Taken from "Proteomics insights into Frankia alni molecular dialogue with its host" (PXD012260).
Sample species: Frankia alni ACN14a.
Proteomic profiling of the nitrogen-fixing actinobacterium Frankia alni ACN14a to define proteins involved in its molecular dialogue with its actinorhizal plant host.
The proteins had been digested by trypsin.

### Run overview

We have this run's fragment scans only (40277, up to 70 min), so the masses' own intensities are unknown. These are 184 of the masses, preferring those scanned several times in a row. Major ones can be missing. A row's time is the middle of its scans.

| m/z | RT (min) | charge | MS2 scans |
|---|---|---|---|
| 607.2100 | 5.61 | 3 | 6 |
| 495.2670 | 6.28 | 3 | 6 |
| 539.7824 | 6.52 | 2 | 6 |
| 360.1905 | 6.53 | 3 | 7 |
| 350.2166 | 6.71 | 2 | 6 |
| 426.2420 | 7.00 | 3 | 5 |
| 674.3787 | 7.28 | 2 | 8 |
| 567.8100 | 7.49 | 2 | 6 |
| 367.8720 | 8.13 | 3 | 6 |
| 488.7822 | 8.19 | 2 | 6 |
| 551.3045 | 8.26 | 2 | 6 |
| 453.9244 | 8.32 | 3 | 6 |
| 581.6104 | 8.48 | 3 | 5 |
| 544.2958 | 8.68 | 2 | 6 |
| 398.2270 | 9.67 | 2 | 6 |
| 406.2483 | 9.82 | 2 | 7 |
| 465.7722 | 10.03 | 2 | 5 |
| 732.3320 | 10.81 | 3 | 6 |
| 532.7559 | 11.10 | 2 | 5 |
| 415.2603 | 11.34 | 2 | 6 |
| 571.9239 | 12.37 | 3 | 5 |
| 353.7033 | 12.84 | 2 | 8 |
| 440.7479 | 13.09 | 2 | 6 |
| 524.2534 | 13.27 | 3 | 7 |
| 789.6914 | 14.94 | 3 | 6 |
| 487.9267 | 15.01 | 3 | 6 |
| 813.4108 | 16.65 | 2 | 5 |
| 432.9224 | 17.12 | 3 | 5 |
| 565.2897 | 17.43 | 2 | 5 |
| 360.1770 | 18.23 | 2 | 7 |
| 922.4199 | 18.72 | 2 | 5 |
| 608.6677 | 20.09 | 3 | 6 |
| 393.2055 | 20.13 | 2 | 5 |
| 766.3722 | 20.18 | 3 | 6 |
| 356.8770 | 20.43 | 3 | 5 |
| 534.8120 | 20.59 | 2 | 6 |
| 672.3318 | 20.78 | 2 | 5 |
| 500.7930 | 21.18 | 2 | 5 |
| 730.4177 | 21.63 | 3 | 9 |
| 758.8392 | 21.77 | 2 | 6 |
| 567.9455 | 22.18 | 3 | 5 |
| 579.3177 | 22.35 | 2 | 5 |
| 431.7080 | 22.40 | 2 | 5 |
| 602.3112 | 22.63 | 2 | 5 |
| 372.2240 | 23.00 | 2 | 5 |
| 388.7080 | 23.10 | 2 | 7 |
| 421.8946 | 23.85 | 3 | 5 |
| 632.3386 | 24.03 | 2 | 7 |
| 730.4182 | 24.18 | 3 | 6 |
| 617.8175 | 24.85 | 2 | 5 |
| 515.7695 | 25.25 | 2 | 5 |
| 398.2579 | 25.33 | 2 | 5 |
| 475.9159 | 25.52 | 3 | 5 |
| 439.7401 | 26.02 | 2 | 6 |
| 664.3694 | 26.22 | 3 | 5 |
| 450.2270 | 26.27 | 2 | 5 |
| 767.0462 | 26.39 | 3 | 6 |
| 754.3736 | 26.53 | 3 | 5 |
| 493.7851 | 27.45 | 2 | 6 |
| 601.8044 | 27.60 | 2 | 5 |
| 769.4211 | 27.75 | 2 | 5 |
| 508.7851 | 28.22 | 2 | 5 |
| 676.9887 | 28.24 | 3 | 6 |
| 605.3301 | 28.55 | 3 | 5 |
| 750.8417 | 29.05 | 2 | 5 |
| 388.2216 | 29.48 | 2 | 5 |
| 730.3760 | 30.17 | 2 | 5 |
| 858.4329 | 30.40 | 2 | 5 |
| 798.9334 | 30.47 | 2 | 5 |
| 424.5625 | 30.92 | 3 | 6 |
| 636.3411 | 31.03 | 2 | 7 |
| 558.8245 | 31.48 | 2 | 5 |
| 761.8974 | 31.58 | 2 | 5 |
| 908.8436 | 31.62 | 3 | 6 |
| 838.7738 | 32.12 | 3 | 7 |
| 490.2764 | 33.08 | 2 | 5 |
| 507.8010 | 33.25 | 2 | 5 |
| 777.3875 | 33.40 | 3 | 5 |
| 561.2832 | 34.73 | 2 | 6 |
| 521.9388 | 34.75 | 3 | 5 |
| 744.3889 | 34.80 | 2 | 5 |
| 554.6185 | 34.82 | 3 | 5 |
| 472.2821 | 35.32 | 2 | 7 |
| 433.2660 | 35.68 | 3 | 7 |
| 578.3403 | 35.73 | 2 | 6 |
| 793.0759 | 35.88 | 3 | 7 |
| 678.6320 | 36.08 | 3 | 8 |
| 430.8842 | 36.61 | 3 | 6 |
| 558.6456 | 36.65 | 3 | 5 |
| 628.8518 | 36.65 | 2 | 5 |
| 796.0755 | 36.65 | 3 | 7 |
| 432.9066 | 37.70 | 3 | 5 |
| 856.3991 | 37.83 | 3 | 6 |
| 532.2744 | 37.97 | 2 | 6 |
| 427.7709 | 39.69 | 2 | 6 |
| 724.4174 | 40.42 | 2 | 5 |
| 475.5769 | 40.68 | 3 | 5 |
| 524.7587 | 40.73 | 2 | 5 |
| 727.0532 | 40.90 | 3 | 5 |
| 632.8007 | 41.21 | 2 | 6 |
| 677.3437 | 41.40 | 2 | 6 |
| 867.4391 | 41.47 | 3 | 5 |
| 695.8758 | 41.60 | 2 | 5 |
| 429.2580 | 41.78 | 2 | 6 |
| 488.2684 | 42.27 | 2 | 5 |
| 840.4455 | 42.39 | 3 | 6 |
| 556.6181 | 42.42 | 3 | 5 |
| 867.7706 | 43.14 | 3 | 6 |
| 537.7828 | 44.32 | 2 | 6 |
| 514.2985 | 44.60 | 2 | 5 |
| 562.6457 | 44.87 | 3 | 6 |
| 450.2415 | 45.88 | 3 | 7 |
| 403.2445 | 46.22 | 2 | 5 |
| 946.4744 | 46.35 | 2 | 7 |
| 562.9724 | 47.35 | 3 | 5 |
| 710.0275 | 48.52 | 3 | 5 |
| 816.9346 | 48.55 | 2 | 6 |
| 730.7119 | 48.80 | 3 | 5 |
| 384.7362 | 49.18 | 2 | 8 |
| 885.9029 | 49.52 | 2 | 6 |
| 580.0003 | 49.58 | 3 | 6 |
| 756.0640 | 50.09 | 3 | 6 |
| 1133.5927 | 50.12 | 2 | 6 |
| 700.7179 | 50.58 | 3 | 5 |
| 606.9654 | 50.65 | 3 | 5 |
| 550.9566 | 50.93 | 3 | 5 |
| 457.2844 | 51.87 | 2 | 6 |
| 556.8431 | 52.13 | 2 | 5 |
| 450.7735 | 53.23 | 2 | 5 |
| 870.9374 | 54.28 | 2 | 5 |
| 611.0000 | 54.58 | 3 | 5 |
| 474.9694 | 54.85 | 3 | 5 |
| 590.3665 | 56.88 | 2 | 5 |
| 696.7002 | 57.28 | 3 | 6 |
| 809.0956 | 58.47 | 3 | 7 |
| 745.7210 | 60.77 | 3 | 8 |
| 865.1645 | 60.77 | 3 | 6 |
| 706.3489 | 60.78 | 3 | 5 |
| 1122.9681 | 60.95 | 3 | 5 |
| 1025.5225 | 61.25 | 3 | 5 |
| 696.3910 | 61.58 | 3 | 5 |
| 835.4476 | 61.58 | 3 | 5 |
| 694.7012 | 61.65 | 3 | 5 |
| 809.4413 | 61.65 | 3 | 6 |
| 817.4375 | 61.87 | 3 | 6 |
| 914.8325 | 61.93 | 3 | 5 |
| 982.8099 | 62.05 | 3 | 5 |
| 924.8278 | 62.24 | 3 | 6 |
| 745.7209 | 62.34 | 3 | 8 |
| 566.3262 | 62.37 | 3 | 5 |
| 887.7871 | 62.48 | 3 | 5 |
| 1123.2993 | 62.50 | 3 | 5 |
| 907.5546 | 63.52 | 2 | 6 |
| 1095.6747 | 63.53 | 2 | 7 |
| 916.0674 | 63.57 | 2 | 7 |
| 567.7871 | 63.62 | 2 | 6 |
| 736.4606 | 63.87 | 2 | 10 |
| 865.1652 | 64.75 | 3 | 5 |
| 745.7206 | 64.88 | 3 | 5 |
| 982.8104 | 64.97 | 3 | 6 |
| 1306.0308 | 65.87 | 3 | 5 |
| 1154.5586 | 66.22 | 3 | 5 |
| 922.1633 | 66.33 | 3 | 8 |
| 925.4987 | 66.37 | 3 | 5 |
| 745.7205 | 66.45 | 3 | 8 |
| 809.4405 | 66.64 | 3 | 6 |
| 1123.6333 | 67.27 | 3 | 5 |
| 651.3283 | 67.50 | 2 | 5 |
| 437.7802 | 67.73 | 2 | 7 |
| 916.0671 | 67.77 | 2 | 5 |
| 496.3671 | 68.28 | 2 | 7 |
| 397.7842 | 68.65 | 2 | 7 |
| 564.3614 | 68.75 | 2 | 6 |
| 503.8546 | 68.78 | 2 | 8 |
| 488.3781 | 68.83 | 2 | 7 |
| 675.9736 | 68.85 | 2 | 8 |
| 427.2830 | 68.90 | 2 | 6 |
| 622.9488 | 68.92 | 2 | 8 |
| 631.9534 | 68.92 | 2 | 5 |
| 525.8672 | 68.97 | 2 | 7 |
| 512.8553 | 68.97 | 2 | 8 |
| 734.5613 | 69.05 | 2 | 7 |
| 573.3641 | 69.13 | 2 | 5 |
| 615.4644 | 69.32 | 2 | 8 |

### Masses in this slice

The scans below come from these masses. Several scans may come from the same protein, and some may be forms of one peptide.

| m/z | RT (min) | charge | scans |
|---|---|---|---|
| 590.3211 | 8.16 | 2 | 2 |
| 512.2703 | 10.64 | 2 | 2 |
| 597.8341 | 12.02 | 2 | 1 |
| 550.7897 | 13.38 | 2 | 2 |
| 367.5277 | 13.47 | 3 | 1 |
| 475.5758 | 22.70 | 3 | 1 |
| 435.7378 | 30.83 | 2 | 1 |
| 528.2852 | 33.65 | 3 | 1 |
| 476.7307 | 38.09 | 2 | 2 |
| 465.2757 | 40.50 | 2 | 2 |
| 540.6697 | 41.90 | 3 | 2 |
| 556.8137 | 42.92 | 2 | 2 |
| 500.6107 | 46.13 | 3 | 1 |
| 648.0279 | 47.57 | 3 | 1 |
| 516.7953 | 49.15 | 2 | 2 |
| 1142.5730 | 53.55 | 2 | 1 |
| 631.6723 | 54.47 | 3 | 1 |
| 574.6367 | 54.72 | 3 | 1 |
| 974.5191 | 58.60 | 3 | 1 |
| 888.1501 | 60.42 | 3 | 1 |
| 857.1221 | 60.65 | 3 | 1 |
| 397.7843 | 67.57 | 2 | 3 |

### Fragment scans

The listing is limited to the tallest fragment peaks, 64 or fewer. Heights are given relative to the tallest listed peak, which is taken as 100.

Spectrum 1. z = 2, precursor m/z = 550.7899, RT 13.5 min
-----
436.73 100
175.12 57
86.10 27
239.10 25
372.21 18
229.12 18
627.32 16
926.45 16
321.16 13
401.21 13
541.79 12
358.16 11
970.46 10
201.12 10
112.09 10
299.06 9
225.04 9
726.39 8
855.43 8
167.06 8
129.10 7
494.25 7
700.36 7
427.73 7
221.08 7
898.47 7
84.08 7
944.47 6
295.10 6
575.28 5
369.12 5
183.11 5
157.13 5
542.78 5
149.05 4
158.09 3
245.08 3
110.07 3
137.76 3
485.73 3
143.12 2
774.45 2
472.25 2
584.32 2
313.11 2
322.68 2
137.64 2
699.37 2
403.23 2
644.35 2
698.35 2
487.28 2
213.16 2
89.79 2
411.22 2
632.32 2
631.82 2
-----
Assigned peaks: 175.12: y1; 401.21: y3; 322.68: y5++; 372.21: y6++; 436.73: y7++; 494.25: y8++; 229.12: b2; 358.16: b3; 700.36: b6; 926.45: b8; 158.09: y1-NH3; 627.32: y5-NH3; 726.39: y6-NH3; 855.43: y7-NH3; 427.73: y7-H2O++; 970.46: y8-NH3; 485.73: y8-NH3++; 201.12: a2; 898.47: a8; 541.79: parent-H2O++; 245.08: internal-DE; 472.25: internal-EVSR; 86.10: immonium L/I; 112.09: immonium R-NH3
Possible peptides: {"LDEVSRPER": 0.99}

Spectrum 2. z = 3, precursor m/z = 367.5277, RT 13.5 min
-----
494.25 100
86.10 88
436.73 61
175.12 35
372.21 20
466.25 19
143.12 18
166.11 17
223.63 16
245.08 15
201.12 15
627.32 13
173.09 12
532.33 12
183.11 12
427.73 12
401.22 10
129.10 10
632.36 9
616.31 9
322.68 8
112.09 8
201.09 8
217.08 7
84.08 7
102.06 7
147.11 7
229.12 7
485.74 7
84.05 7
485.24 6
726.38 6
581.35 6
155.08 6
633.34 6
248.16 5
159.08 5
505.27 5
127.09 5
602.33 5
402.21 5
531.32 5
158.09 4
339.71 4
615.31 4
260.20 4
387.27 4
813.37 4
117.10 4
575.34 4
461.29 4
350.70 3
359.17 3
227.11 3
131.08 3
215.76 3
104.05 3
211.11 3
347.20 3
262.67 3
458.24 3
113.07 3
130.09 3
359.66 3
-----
The same neutral mass as scan 1, in a different charge state and at about the same time. The peaks in common include that scan's b2, y1, y3, y5++, y6++, y7++ and y8++.
Assigned peaks: 175.12: y1; 401.22: y3; 322.68: y5++; 372.21: y6++; 436.73: y7++; 494.25: y8++; 229.12: b2; 158.09: y1-NH3; 627.32: y5-NH3; 726.38: y6-NH3; 427.73: y7-H2O++; 485.24: y8-H2O++; 485.74: y8-NH3++; 211.11: b2-H2O; 201.12: a2; 217.08: internal-DE-CO; 245.08: internal-DE; 84.05: immonium E-H2O; 86.10: immonium L/I; 102.06: immonium E; 112.09: immonium R-NH3
Possible peptides: {"LDEVSRPER": 0.99}

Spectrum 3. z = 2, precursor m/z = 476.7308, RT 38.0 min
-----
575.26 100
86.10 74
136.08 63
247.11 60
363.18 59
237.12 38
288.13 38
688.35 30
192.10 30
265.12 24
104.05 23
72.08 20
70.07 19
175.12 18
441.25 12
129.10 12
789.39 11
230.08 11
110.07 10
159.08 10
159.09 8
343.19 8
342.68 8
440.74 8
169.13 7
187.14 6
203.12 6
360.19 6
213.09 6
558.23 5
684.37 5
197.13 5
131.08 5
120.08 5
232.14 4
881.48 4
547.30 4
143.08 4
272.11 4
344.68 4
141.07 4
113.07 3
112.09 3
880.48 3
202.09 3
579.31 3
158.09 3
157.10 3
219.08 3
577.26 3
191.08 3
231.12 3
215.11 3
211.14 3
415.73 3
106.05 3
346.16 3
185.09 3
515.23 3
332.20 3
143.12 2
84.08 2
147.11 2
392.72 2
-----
Assigned peaks: 175.12: y1; 232.14: y2; 363.18: y3; 575.26: y5; 288.13: y5++; 688.35: y6; 344.68: y6++; 789.39: y7; 265.12: b2; 158.09: y1-NH3; 215.11: y2-NH3; 346.16: y3-NH3; 558.23: y5-NH3; 247.11: b2-H2O; 360.19: b3-H2O; 237.12: a2; 185.09: internal-PD-CO; 211.14: internal-LP; 213.09: internal-PD; 70.07: immonium P; 86.10: immonium L/I; 104.05: immonium M; 112.09: immonium R-NH3; 136.08: immonium Y
Possible peptides: {"YTLPDMGR": 0.99}

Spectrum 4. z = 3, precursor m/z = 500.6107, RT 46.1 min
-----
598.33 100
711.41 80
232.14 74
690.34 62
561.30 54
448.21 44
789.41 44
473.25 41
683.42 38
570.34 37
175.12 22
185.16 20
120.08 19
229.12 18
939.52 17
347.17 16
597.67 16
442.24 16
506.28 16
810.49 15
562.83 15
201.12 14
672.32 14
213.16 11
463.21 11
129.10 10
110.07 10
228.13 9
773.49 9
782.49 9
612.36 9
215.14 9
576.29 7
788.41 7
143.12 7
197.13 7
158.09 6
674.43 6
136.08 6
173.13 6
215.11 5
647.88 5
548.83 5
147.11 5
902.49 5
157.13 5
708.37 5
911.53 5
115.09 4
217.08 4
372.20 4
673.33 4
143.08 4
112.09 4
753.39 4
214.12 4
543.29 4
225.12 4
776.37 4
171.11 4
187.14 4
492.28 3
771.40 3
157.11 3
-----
Assigned peaks: 175.12: y1; 232.14: y2; 347.17: y3; 448.21: y4; 561.30: y5; 690.34: y6; 789.41: y7; 902.49: y8; 442.24: b4; 598.33: b6; 711.41: b7; 810.49: b8; 939.52: b9; 157.11: y1-H2O; 158.09: y1-NH3; 215.11: y2-NH3; 543.29: y5-H2O; 771.40: y7-H2O; 570.34: a6; 683.42: a7; 782.49: a8; 911.53: a9; 143.12: internal-IG-CO; 171.11: internal-IG; 185.16: internal-VI-CO; 187.14: internal-LT-CO; 197.13: internal-LT-H2O; 201.12: internal-VE-CO; 213.16: internal-VI; 215.14: internal-LT; 217.08: internal-TD; 229.12: internal-VE; 112.09: immonium R-NH3
Possible peptides: {"RIGDGVIVELTDGR": 0.99}

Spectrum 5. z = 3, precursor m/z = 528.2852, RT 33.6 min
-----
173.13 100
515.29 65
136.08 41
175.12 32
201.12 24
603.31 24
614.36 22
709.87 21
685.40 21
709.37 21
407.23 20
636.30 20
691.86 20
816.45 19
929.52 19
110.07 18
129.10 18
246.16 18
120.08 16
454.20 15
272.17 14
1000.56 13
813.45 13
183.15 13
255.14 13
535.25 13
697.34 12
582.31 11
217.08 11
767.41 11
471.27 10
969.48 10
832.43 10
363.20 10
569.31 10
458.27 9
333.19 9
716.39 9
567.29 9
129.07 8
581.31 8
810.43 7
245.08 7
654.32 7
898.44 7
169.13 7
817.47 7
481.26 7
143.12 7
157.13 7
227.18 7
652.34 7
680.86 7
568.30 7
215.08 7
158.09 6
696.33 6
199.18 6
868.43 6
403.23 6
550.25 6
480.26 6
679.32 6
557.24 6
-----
Assigned peaks: 175.12: y1; 272.17: y2; 458.27: y4; 515.29: y5; 614.36: y6; 685.40: y7; 816.45: y8; 929.52: y9; 1000.56: y10; 569.31: y11++; 691.86: y14++; 201.12: b2; 654.32: b7; 767.41: b8; 898.44: b9; 969.48: b10; 158.09: y1-NH3; 255.14: y2-NH3; 173.13: a2; 110.07: immonium H
Possible peptides: {"TVTGSHALMAVGSVPR": 0.99}
Another precursor seems to contribute: EDLDTFSAR, 2+, precursor 527.25. Ions: 245.08: b2; 246.16: y2; 333.19: y3; 480.26: y4; 581.31: y5; 696.33: y6

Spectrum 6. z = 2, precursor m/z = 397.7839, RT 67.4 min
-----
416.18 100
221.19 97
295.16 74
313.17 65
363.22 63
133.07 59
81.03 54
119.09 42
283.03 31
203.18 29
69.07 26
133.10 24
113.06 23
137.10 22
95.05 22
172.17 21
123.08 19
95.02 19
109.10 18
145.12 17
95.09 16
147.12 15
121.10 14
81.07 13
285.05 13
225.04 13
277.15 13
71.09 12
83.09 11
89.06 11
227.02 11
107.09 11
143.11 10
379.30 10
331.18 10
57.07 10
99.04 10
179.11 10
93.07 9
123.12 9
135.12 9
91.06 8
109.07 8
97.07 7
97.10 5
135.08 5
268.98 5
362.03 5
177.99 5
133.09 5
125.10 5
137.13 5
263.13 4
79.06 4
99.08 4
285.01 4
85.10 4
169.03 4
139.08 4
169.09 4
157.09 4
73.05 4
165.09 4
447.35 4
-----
Assigned peaks: -
Possible peptides: no peptide assigned

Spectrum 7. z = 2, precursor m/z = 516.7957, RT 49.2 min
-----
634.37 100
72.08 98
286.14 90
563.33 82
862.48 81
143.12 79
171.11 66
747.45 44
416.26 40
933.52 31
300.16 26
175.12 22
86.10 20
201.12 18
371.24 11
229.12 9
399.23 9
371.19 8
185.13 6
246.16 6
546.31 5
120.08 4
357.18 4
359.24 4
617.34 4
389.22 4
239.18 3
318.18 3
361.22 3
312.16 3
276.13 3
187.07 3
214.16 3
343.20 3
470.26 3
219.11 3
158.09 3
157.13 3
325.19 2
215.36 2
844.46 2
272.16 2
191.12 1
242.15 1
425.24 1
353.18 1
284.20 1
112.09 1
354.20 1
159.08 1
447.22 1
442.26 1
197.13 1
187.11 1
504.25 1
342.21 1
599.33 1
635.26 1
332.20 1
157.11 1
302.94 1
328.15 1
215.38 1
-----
Assigned peaks: 175.12: y1; 246.16: y2; 359.24: y3; 416.26: y4; 563.33: y5; 634.37: y6; 747.45: y7; 862.48: y8; 933.52: y9; 171.11: b2; 286.14: b3; 399.23: b4; 470.26: b5; 157.11: y1-H2O; 158.09: y1-NH3; 342.21: y3-NH3; 546.31: y5-NH3; 844.46: y8-H2O; 143.12: a2; 442.26: a5; 157.13: internal-LA-CO; 159.08: internal-AD-CO; 185.13: internal-LA; 187.07: internal-AD; 191.12: internal-AF-CO; 201.12: internal-DL-CO; 219.11: internal-AF; 229.12: internal-DL; 242.15: internal-GLA; 276.13: internal-AFG; 300.16: internal-ADL; 318.18: internal-FGL; 332.20: internal-LAF; 371.19: internal-ADLA; 389.22: internal-LAFG; 447.22: internal-DLAF; 72.08: immonium V; 86.10: immonium L/I; 112.09: immonium R-NH3; 120.08: immonium F
Possible peptides: {"VADLAFGLAR": 0.99}

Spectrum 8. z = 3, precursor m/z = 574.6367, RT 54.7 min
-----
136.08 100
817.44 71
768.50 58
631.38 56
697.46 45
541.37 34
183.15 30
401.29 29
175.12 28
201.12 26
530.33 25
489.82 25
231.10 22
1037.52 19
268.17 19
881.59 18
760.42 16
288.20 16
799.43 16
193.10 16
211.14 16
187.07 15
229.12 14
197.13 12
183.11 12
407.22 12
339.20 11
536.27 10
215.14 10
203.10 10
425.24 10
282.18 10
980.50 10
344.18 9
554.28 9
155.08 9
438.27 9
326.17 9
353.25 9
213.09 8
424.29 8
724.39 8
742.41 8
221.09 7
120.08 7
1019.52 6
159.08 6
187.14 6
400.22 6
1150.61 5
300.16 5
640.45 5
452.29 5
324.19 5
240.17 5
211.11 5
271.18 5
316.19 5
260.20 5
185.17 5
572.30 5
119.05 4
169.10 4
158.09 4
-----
Assigned peaks: 175.12: y1; 288.20: y2; 401.29: y3; 530.33: y4; 631.38: y5; 316.19: y5++; 760.42: y6; 817.44: y7; 980.50: y8; 1037.52: y9; 1150.61: y10; 229.12: b2; 572.30: b5; 158.09: y1-NH3; 271.18: y2-NH3; 799.43: y7-H2O; 400.22: y7-H2O++; 1019.52: y9-H2O; 211.11: b2-H2O; 324.19: b3-H2O; 425.24: b4-H2O; 554.28: b5-H2O; 724.39: b7-H2O; 201.12: a2; 159.08: internal-GE-CO; 187.07: internal-GE; 187.14: internal-LT-CO; 193.10: internal-GY-CO; 197.13: internal-LT-H2O; 203.10: internal-TE-CO; 213.09: internal-TE-H2O; 215.14: internal-LT; 221.09: internal-GY; 231.10: internal-TE; 300.16: internal-ELG; 326.17: internal-LTE-H2O; 344.18: internal-LTE; 136.08: immonium Y
Possible peptides: {"EVLTELGYGETEILR": 0.99}
Another precursor seems to contribute: LGPLAGVPLALK, 2+, precursor 574.87. Ions: 260.20: y2; 268.17: b3; 452.29: b5; 541.37: y5; 697.46: y7; 768.50: y8; 881.59: y9

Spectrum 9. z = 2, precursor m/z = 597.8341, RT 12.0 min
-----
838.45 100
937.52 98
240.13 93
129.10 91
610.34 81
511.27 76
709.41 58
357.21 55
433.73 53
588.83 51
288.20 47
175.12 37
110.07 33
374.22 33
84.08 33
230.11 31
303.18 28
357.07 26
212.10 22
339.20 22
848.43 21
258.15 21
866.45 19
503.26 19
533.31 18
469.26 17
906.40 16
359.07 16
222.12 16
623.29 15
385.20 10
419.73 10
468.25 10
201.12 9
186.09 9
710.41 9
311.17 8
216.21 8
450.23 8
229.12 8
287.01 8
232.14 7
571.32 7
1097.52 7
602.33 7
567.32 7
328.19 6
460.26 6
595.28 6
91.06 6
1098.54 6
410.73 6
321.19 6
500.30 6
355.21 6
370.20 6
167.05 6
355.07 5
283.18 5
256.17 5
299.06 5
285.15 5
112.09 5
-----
Assigned peaks: 175.12: y1; 232.14: y2; 303.18: y3; 374.22: y4; 511.27: y5; 610.34: y6; 709.41: y7; 355.21: y7++; 838.45: y8; 419.73: y8++; 937.52: y9; 469.26: y9++; 533.31: y10++; 258.15: b2; 357.21: b3; 410.73: y8-H2O++; 460.26: y9-H2O++; 240.13: b2-H2O; 339.20: b3-H2O; 468.25: b4-H2O; 567.32: b5-H2O; 588.83: parent-H2O++; 201.12: internal-VE-CO; 229.12: internal-VE; 328.19: internal-VEV; 84.08: immonium K-NH3; 110.07: immonium H; 112.09: immonium R-NH3
Possible peptides: {"EKVEVVHAAGR": 0.99}

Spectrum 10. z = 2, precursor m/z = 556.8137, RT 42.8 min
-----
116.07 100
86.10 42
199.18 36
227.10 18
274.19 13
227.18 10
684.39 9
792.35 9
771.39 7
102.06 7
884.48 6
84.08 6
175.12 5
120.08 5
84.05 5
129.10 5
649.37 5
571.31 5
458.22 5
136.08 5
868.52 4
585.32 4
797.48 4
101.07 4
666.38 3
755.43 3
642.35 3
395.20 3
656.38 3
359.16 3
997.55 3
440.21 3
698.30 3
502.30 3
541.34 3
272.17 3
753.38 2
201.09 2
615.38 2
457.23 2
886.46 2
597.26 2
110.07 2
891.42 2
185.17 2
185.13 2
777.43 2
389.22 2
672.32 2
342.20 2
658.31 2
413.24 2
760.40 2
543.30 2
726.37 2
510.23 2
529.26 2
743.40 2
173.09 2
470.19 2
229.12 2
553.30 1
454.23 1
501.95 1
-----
Assigned peaks: 116.07: y1; 886.46: y8; 227.18: b2; 342.20: b3; 457.23: b4; 585.32: b5; 684.39: b6; 797.48: b7; 868.52: b8; 997.55: b9; 227.10: y2-H2O; 666.38: b6-H2O; 199.18: a2; 173.09: internal-AE-CO; 185.13: internal-IA; 201.09: internal-AE; 229.12: internal-LD; 359.16: internal-DDK; 413.24: internal-VIAE; 458.22: internal-DDKV; 84.05: immonium E-H2O; 84.08: immonium K-NH3; 86.10: immonium L/I; 102.06: immonium E
Possible peptides: {"LLDDKVIAEP": 0.99}
Another precursor seems to contribute: YIRDEDVQFIDVR, 3+, precursor 556.62. Ions: 175.12: y1; 274.19: y2; 389.22: y3; 502.30: y4; 649.37: y5; 777.43: y6; 792.35: b6; 891.42: b7

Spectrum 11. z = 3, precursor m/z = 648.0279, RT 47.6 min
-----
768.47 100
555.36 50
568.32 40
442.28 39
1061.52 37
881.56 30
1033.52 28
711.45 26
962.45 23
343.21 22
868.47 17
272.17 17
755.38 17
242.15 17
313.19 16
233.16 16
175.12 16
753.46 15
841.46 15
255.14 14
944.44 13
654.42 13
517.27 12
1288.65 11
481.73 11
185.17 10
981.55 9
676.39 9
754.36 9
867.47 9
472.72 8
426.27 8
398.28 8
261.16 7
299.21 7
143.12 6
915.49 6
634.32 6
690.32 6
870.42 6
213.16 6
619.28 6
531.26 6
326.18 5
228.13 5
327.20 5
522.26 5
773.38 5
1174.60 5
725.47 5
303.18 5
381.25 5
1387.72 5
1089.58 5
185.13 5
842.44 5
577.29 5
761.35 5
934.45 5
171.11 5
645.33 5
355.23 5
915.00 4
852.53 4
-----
Assigned peaks: 175.12: y1; 272.17: y2; 343.21: y3; 442.28: y4; 555.36: y5; 711.45: y7; 768.47: y8; 881.56: y9; 841.46: y17++; 915.00: y18++; 261.16: b2; 577.29: b4; 962.45: b9; 481.73: b9++; 1061.52: b10; 531.26: b10++; 1174.60: b11; 1288.65: b13; 1387.72: b14; 255.14: y2-NH3; 326.18: y3-NH3; 944.44: b9-H2O; 472.72: b9-H2O++; 522.26: b10-H2O++; 233.16: a2; 934.45: a9; 1033.52: a10; 143.12: internal-LG-CO; 171.11: internal-LG; 185.17: internal-VL-CO; 213.16: internal-VL; 228.13: internal-LGG; 327.20: internal-VLGG; 381.25: internal-IVAP
Possible peptides: {"LFC(cam)RPGSGSVLGGVIVAPR": 0.99}

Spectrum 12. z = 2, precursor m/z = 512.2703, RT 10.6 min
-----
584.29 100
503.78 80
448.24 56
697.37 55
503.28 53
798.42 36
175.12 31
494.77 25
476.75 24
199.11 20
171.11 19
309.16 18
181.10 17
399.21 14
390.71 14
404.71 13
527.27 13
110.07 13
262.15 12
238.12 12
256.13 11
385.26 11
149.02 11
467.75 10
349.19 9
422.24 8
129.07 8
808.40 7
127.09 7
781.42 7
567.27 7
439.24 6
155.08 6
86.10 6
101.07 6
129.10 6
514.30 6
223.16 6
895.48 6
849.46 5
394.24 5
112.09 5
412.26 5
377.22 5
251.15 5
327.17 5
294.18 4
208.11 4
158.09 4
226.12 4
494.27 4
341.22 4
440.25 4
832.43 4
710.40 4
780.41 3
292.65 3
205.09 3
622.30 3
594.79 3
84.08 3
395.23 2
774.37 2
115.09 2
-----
Assigned peaks: 175.12: y1; 262.15: y2; 399.21: y3; 527.27: y4; 584.29: y5; 292.65: y5++; 697.37: y6; 349.19: y6++; 798.42: y7; 448.24: y8++; 476.75: y9++; 129.07: b2; 226.12: b3; 327.17: b4; 440.25: b5; 158.09: y1-NH3; 567.27: y5-NH3; 780.41: y7-H2O; 390.71: y7-H2O++; 439.24: y8-H2O++; 467.75: y9-H2O++; 208.11: b3-H2O; 309.16: b4-H2O; 422.24: b5-H2O; 101.07: a2; 412.26: a5; 127.09: internal-GP-CO; 155.08: internal-GP; 171.11: internal-LG; 181.10: internal-PT-H2O; 199.11: internal-PT; 238.12: internal-GPT-H2O; 256.13: internal-GPT; 86.10: immonium L/I; 110.07: immonium H; 112.09: immonium R-NH3
Possible peptides: {"AGPTLGQHSR": 0.99}

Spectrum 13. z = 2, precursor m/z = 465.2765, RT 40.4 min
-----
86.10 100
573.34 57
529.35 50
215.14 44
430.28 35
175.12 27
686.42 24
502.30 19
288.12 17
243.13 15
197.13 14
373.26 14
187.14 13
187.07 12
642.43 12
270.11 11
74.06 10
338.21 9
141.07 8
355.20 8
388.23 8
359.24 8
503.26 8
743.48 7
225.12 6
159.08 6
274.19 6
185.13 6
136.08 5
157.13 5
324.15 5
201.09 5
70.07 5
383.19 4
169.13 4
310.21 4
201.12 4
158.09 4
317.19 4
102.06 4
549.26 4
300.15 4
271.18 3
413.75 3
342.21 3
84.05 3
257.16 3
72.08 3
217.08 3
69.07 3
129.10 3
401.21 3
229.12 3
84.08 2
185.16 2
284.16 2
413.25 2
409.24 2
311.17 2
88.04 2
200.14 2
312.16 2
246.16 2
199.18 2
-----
Assigned peaks: 175.12: y1; 359.24: y3; 430.28: y4; 529.35: y5; 642.43: y6; 743.48: y7; 187.07: b2; 288.12: b3; 401.21: b4; 158.09: y1-NH3; 271.18: y2-NH3; 342.21: y3-NH3; 413.25: y4-NH3; 270.11: b3-H2O; 383.19: b4-H2O; 159.08: a2; 157.13: internal-AL-CO; 185.13: internal-AL; 187.14: internal-TL-CO; 197.13: internal-TL-H2O; 215.14: internal-TL; 217.08: internal-DT; 72.08: immonium V; 74.06: immonium T; 86.10: immonium L/I; 88.04: immonium D
Possible peptides: {"ADTLVAALR": 0.99}
Another precursor seems to contribute: WHGPAIDLDAAAR, 3+, precursor 464.91. Ions: 246.16: y2; 317.19: y3; 324.15: b2; 388.23: y4; 503.26: y5; 549.26: b5

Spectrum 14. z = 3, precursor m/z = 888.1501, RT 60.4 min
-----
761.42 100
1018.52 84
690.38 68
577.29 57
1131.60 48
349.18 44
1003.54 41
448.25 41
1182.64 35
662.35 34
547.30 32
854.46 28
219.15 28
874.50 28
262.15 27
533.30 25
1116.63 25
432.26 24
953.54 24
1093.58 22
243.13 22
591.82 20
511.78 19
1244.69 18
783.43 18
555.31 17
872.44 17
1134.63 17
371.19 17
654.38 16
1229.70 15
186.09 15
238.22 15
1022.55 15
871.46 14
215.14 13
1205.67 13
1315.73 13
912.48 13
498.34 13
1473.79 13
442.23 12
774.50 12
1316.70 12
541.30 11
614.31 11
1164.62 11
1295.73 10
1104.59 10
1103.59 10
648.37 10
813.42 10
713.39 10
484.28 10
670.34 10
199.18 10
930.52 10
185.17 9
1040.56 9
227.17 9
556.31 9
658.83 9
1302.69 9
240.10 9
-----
Assigned peaks: 262.15: y2; 432.26: y4; 533.30: y5; 662.35: y6; 761.42: y7; 874.50: y8; 1003.54: y9; 1116.63: y10; 1229.70: y11; 1182.64: y23++; 186.09: b2; 912.48: b10
Possible peptides: {"ANLDATGGLVYTSAVLLELVETGLSR": 0.99}

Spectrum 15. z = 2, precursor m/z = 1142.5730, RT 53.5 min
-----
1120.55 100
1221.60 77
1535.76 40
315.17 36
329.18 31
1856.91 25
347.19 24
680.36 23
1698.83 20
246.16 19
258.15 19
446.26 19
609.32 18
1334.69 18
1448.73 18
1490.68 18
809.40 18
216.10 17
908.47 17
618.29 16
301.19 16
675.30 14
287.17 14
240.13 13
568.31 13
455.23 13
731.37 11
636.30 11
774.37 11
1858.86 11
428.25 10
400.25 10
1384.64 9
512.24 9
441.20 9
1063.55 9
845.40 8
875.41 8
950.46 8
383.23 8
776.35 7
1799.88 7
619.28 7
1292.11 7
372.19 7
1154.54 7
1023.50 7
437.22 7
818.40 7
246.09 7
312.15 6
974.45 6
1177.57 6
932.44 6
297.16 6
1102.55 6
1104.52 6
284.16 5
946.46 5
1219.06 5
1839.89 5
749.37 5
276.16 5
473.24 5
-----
Assigned peaks: 276.16: y2; 347.19: y3; 446.26: y4; 609.32: y5; 680.36: y6; 809.40: y7; 908.47: y8; 1023.50: y9; 1120.55: y10; 1221.60: y11; 1334.69: y12; 1448.73: y13; 1535.76: y14; 1698.83: y15; 1799.88: y16; 1856.91: y17; 258.15: b3; 329.18: b4; 428.25: b5; 950.46: b10; 1063.55: b11; 1102.55: y10-H2O; 240.13: b3-H2O; 568.31: b7-H2O; 731.37: b8-H2O; 818.40: b9-H2O; 932.44: b10-H2O; 301.19: a4; 400.25: a5; 216.10: internal-SGA; 297.16: internal-SNI-H2O; 312.15: internal-PDV; 315.17: internal-SNI; 441.20: internal-PDVE; 512.24: internal-PDVEA; 675.30: internal-PDVEAY
Possible peptides: {"ISGAVGTYSNITPDVEAYVAEK": 0.99}

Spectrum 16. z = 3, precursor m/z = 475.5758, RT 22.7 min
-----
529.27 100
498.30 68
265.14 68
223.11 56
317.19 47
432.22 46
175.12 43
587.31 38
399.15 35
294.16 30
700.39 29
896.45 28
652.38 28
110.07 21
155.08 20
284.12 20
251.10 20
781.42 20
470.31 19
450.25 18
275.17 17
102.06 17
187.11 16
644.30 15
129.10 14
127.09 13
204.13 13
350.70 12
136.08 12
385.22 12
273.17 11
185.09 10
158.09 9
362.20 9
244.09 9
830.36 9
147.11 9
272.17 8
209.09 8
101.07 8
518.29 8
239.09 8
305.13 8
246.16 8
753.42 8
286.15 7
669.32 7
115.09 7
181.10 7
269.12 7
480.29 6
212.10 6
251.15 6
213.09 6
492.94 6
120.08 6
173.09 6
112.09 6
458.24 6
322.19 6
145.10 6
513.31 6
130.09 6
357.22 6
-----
Assigned peaks: 175.12: y1; 246.16: y2; 317.19: y3; 432.22: y4; 529.27: y5; 265.14: y5++; 644.30: y6; 830.36: y8; 286.15: b2; 385.22: b3; 498.30: b4; 652.38: b6; 781.42: b7; 896.45: b8; 158.09: y1-NH3; 269.12: b2-NH3; 480.29: b4-H2O; 102.06: a1; 357.22: a3; 470.31: a4; 753.42: a7; 127.09: internal-PG-CO; 155.08: internal-PG; 185.09: internal-DP-CO; 213.09: internal-DP; 284.12: internal-PGE; 399.15: internal-PGED; 112.09: immonium R-NH3
Possible peptides: {"ERVLPGEDPDAAR": 0.99}

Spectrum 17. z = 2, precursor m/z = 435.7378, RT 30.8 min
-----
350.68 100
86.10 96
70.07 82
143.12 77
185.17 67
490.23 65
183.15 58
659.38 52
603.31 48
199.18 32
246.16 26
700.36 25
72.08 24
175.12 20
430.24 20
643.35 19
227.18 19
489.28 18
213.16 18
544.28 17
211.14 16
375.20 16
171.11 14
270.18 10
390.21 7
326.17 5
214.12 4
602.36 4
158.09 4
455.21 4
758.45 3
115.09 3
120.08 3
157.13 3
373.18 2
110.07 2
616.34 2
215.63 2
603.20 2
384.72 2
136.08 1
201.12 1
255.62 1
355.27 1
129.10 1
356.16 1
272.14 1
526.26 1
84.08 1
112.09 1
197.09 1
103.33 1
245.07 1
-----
Assigned peaks: 175.12: y1; 246.16: y2; 375.20: y3; 490.23: y4; 603.31: y5; 700.36: y6; 350.68: y6++; 171.11: b2; 158.09: y1-NH3; 143.12: a2; 183.15: internal-LP-CO; 211.14: internal-LP; 326.17: internal-PLD; 455.21: internal-PLDE; 70.07: immonium P; 86.10: immonium L/I; 112.09: immonium R-NH3
Possible peptides: {"GLPLDEAR": 0.99}
Another precursor seems to contribute: LVGIVTNR, 2+, precursor 436.27. Ions: 213.16: b2; 270.18: b3; 390.21: y3; 489.28: y4; 602.36: y5; 659.38: y6; 758.45: y7

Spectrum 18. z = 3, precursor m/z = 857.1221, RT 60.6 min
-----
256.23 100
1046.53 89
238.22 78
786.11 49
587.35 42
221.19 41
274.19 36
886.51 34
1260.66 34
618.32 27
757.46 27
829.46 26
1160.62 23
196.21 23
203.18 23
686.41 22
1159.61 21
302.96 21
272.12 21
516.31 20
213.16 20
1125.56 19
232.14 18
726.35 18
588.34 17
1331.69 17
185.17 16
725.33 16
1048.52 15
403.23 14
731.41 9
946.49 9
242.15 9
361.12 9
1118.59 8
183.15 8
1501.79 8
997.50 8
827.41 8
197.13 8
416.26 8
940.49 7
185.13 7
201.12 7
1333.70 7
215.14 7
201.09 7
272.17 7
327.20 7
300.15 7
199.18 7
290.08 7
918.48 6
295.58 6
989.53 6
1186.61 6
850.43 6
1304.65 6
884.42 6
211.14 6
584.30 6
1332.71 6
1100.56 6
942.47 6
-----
Assigned peaks: 274.19: y2; 403.23: y3; 516.31: y4; 587.35: y5; 686.41: y6; 757.46: y7; 886.51: y8; 1046.53: y9; 1159.61: y10; 1260.66: y11; 1331.69: y12; 1501.79: y14; 272.12: b3; 884.42: b9; 997.50: b10; 1125.56: b12; 725.33: b7-NH3; 242.15: internal-VAA; 300.15: internal-EAV; 327.20: internal-AALA; 361.12: internal-C(cam)EA; 1160.62: y10 isotope
Possible peptides: {"DGVANWVAALAGLATLC(cam)EAVALEVR": 0.99}

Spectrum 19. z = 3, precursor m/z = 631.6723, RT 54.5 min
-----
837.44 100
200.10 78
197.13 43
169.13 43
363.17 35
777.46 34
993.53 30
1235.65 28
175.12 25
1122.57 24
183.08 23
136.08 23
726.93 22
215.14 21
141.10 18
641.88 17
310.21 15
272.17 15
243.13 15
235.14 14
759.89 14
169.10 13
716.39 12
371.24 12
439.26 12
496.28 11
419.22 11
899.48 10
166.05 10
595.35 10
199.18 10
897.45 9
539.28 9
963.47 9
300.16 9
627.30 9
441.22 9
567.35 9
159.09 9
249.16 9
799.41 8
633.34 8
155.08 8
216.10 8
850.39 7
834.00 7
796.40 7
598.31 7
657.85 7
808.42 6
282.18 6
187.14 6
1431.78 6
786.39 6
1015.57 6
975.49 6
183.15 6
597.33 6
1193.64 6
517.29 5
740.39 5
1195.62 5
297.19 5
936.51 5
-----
Assigned peaks: 175.12: y1; 441.22: y3; 627.30: y4; 740.39: y5; 837.44: y6; 419.22: y6++; 936.51: y7; 993.53: y8; 1122.57: y9; 1235.65: y10; 1431.78: y12; 716.39: y12++; 200.10: b2; 363.17: b3; 183.08: b2-NH3; 169.13: internal-VP-CO; 197.13: internal-VP; 215.14: internal-LE-CO; 243.13: internal-LE; 310.21: internal-PVL; 439.26: internal-PVLE; 496.28: internal-PVLEG; 595.35: internal-PVLEGV; 136.08: immonium Y; 159.09: immonium W
Possible peptides: {"AQYVPVLEGVPLWHER": 0.99}

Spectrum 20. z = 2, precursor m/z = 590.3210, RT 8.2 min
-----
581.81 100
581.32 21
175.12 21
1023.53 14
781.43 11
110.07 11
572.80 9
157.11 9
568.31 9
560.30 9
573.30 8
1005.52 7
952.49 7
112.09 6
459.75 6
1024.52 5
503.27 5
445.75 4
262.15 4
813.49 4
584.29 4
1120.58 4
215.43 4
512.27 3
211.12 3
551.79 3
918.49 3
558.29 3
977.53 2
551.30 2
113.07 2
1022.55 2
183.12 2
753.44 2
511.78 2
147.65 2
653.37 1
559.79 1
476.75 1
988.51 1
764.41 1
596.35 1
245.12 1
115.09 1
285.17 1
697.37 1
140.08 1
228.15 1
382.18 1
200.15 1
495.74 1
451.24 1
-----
Relative to scan 12, the neutral mass is about 156.10 Da heavier. Recurring here: scan 12's y1, y2, y5, y6 and y9++. Shifted by that mass: scan 12's b2 to 285.17 (b3 here), b5 to 596.35 (b6 here).
Assigned peaks: 175.12: y1; 262.15: y2; 584.29: y5; 697.37: y6; 952.49: y9; 476.75: y9++; 1023.53: y10; 512.27: y10++; 228.15: b2; 285.17: b3; 596.35: b6; 653.37: b7; 781.43: b8; 918.49: b9; 459.75: b9++; 1005.52: b10; 503.27: b10++; 157.11: y1-H2O; 245.12: y2-NH3; 382.18: y3-NH3; 211.12: b2-NH3; 764.41: b8-NH3; 451.24: b9-NH3++; 988.51: b10-NH3; 200.15: a2; 977.53: a10; 581.32: parent-H2O++; 581.81: parent-NH3++; 110.07: immonium H; 112.09: immonium R-NH3
Possible peptides: {"RAGPTLGQHSR": 0.99}

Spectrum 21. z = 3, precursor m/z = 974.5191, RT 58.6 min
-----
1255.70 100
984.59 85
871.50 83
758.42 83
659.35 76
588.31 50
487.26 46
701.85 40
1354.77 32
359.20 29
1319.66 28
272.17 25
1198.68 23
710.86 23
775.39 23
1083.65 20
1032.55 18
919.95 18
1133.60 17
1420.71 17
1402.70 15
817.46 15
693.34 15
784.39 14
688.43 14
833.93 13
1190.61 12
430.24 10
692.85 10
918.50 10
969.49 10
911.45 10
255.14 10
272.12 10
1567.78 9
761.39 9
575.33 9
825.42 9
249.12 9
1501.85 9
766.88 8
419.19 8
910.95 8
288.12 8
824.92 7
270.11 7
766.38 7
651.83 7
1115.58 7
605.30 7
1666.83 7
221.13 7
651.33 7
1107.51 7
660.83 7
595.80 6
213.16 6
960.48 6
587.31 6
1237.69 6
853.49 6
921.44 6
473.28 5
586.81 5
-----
Assigned peaks: 272.17: y2; 359.20: y3; 430.24: y4; 487.26: y5; 588.31: y6; 659.35: y7; 758.42: y8; 871.50: y9; 984.59: y10; 1083.65: y11; 1198.68: y12; 1255.70: y13; 1354.77: y14; 1501.85: y15; 213.16: b2; 575.33: b6; 817.46: b8; 918.50: b9; 1032.55: b10; 1133.60: b11; 1190.61: b12; 1319.66: b13; 1420.71: b14; 710.86: b14++; 1567.78: b15; 784.39: b15++; 833.93: b16++; 919.95: b18++; 969.49: b19++; 255.14: y2-NH3; 853.49: y9-H2O; 1237.69: y13-H2O; 1115.58: b11-H2O; 586.81: b12-H2O++; 651.33: b13-H2O++; 651.83: b13-NH3++; 1402.70: b14-H2O; 701.85: b14-H2O++; 775.39: b15-H2O++; 824.92: b16-H2O++; 825.42: b16-NH3++; 910.95: b18-H2O++; 960.48: b19-H2O++; 221.13: internal-TF-CO; 249.12: internal-TF; 270.11: internal-TGE-H2O; 272.12: internal-VGD; 288.12: internal-TGE; 419.19: internal-FVGD; 587.31: b12-H2O++ isotope; 911.45: b18-H2O++ isotope
Possible peptides: {"LVGPHAIETNTGETFVGDVILVATGASPR": 0.99}

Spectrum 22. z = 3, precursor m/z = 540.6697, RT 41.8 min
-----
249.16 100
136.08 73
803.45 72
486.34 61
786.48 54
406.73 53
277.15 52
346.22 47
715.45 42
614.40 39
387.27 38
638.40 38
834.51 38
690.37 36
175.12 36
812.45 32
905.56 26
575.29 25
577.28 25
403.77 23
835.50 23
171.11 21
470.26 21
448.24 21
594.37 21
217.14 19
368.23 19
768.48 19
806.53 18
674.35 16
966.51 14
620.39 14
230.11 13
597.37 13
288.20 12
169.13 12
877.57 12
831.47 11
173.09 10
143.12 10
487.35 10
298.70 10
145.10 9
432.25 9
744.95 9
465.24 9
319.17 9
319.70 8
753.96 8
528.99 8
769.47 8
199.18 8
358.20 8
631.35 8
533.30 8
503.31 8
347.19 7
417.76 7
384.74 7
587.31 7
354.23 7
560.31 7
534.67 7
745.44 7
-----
Assigned peaks: 175.12: y1; 288.20: y2; 387.27: y3; 486.34: y4; 614.40: y5; 715.45: y6; 786.48: y7; 753.96: y14++; 171.11: b2; 638.40: b6; 319.70: b6++; 368.23: b7++; 834.51: b8; 417.76: b8++; 905.56: b9; 597.37: y5-NH3; 768.48: y7-H2O; 384.74: y7-H2O++; 744.95: y14-H2O++; 745.44: y14-NH3++; 620.39: b6-H2O; 143.12: a2; 806.53: a8; 877.57: a9; 534.67: parent-H2O+++
Possible peptides: {"LGLRPTPVATQVVLR": 0.99}

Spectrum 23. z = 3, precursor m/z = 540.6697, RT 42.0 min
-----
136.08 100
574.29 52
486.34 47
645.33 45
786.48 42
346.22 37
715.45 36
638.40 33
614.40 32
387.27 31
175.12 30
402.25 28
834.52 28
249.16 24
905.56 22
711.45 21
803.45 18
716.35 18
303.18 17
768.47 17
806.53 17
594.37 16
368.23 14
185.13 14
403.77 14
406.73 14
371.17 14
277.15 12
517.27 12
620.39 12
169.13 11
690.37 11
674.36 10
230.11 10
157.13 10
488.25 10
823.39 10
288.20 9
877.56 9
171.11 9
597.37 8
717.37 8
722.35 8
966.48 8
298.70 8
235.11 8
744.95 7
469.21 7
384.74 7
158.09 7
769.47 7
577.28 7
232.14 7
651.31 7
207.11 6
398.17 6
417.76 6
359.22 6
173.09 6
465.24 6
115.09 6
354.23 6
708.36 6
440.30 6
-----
The same precursor as scan 22 and at about the same time. Recurring here: that scan's b9, y1, y2, y3, y4, y5, y6 and y7.
Assigned peaks: 175.12: y1; 288.20: y2; 387.27: y3; 486.34: y4; 614.40: y5; 715.45: y6; 786.48: y7; 171.11: b2; 440.30: b4; 638.40: b6; 368.23: b7++; 834.52: b8; 417.76: b8++; 905.56: b9; 158.09: y1-NH3; 597.37: y5-NH3; 768.47: y7-H2O; 384.74: y7-H2O++; 620.39: b6-H2O; 359.22: b7-H2O++; 806.53: a8; 877.56: a9
Possible peptides: {"LGLRPTPVATQVVLR": 0.99}
Another precursor seems to contribute: IAAYYASYAAGDVAGR, 3+, precursor 540.27. Ions: 185.13: b2; 232.14: y2; 303.18: y3; 402.25: y4; 517.27: y5; 574.29: y6; 645.33: y7

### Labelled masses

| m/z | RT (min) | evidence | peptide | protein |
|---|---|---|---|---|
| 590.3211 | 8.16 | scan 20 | RAGPTLGQHSR | Formyl-CoA transferase (Q0RTP0) |
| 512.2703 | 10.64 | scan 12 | AGPTLGQHSR | Formyl-CoA transferase (Q0RTP0) |
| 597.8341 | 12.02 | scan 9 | EKVEVVHAAGR | NAD(P)H dehydrogenase (quinone) (Q0RRF1) |
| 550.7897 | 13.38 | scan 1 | LDEVSRPER | purB |
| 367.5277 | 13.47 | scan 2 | LDEVSRPER | purB |
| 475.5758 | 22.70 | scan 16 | ERVLPGEDPDAAR | NAD(P)H dehydrogenase (quinone) (Q0RRF1) |
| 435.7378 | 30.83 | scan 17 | GLPLDEAR | purB |
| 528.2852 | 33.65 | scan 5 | TVTGSHALMAVGSVPR | NAD(P)H dehydrogenase (quinone) (Q0RRF1) |
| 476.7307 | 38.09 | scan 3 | YTLPDMGR | purB |
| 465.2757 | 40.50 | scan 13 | ADTLVAALR | purB |
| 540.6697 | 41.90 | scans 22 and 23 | LGLRPTPVATQVVLR | purB |
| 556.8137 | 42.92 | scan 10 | LLDDKVIAEP | Formyl-CoA transferase (Q0RTP0) |
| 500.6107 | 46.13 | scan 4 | RIGDGVIVELTDGR | NAD(P)H dehydrogenase (quinone) (Q0RRF1) |
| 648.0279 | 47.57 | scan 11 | LFC(cam)RPGSGSVLGGVIVAPR | NAD(P)H dehydrogenase (quinone) (Q0RRF1) |
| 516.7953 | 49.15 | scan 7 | VADLAFGLAR | purB |
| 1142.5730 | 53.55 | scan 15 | ISGAVGTYSNITPDVEAYVAEK | purB |
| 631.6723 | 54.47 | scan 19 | AQYVPVLEGVPLWHER | purB |
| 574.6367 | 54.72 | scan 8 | EVLTELGYGETEILR | Formyl-CoA transferase (Q0RTP0) |
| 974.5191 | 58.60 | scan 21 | LVGPHAIETNTGETFVGDVILVATGASPR | NAD(P)H dehydrogenase (quinone) (Q0RRF1) |
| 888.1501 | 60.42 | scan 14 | ANLDATGGLVYTSAVLLELVETGLSR | purB |
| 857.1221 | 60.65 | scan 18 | DGVANWVAALAGLATLC(cam)EAVALEVR | purB |
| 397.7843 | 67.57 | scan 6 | not assigned | - |

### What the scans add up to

- Scans 1, 2, 3, 7, 13, 14, 15, 17, 18, 19, 22 and 23: 10 peptides of Adenylosuccinate lyase (purB, Q0RB98). These scans cover residues 5-12, 119-127, 156-165, 182-243, 288-303, 345-370 and 403-419 of its 435 residues.
- Scans 4, 5, 9, 11, 16 and 21: 6 peptides of NAD(P)H dehydrogenase (quinone) (FRAAL1206, Q0RRF1). These scans cover residues 134-173, 231-243, 267-296 and 420-438 of its 493 residues.
- Scans 8, 10, 12 and 20: 4 peptides of Formyl-CoA transferase (FRAAL0382, Q0RTP0). These scans cover residues 380-415 of its 415 residues.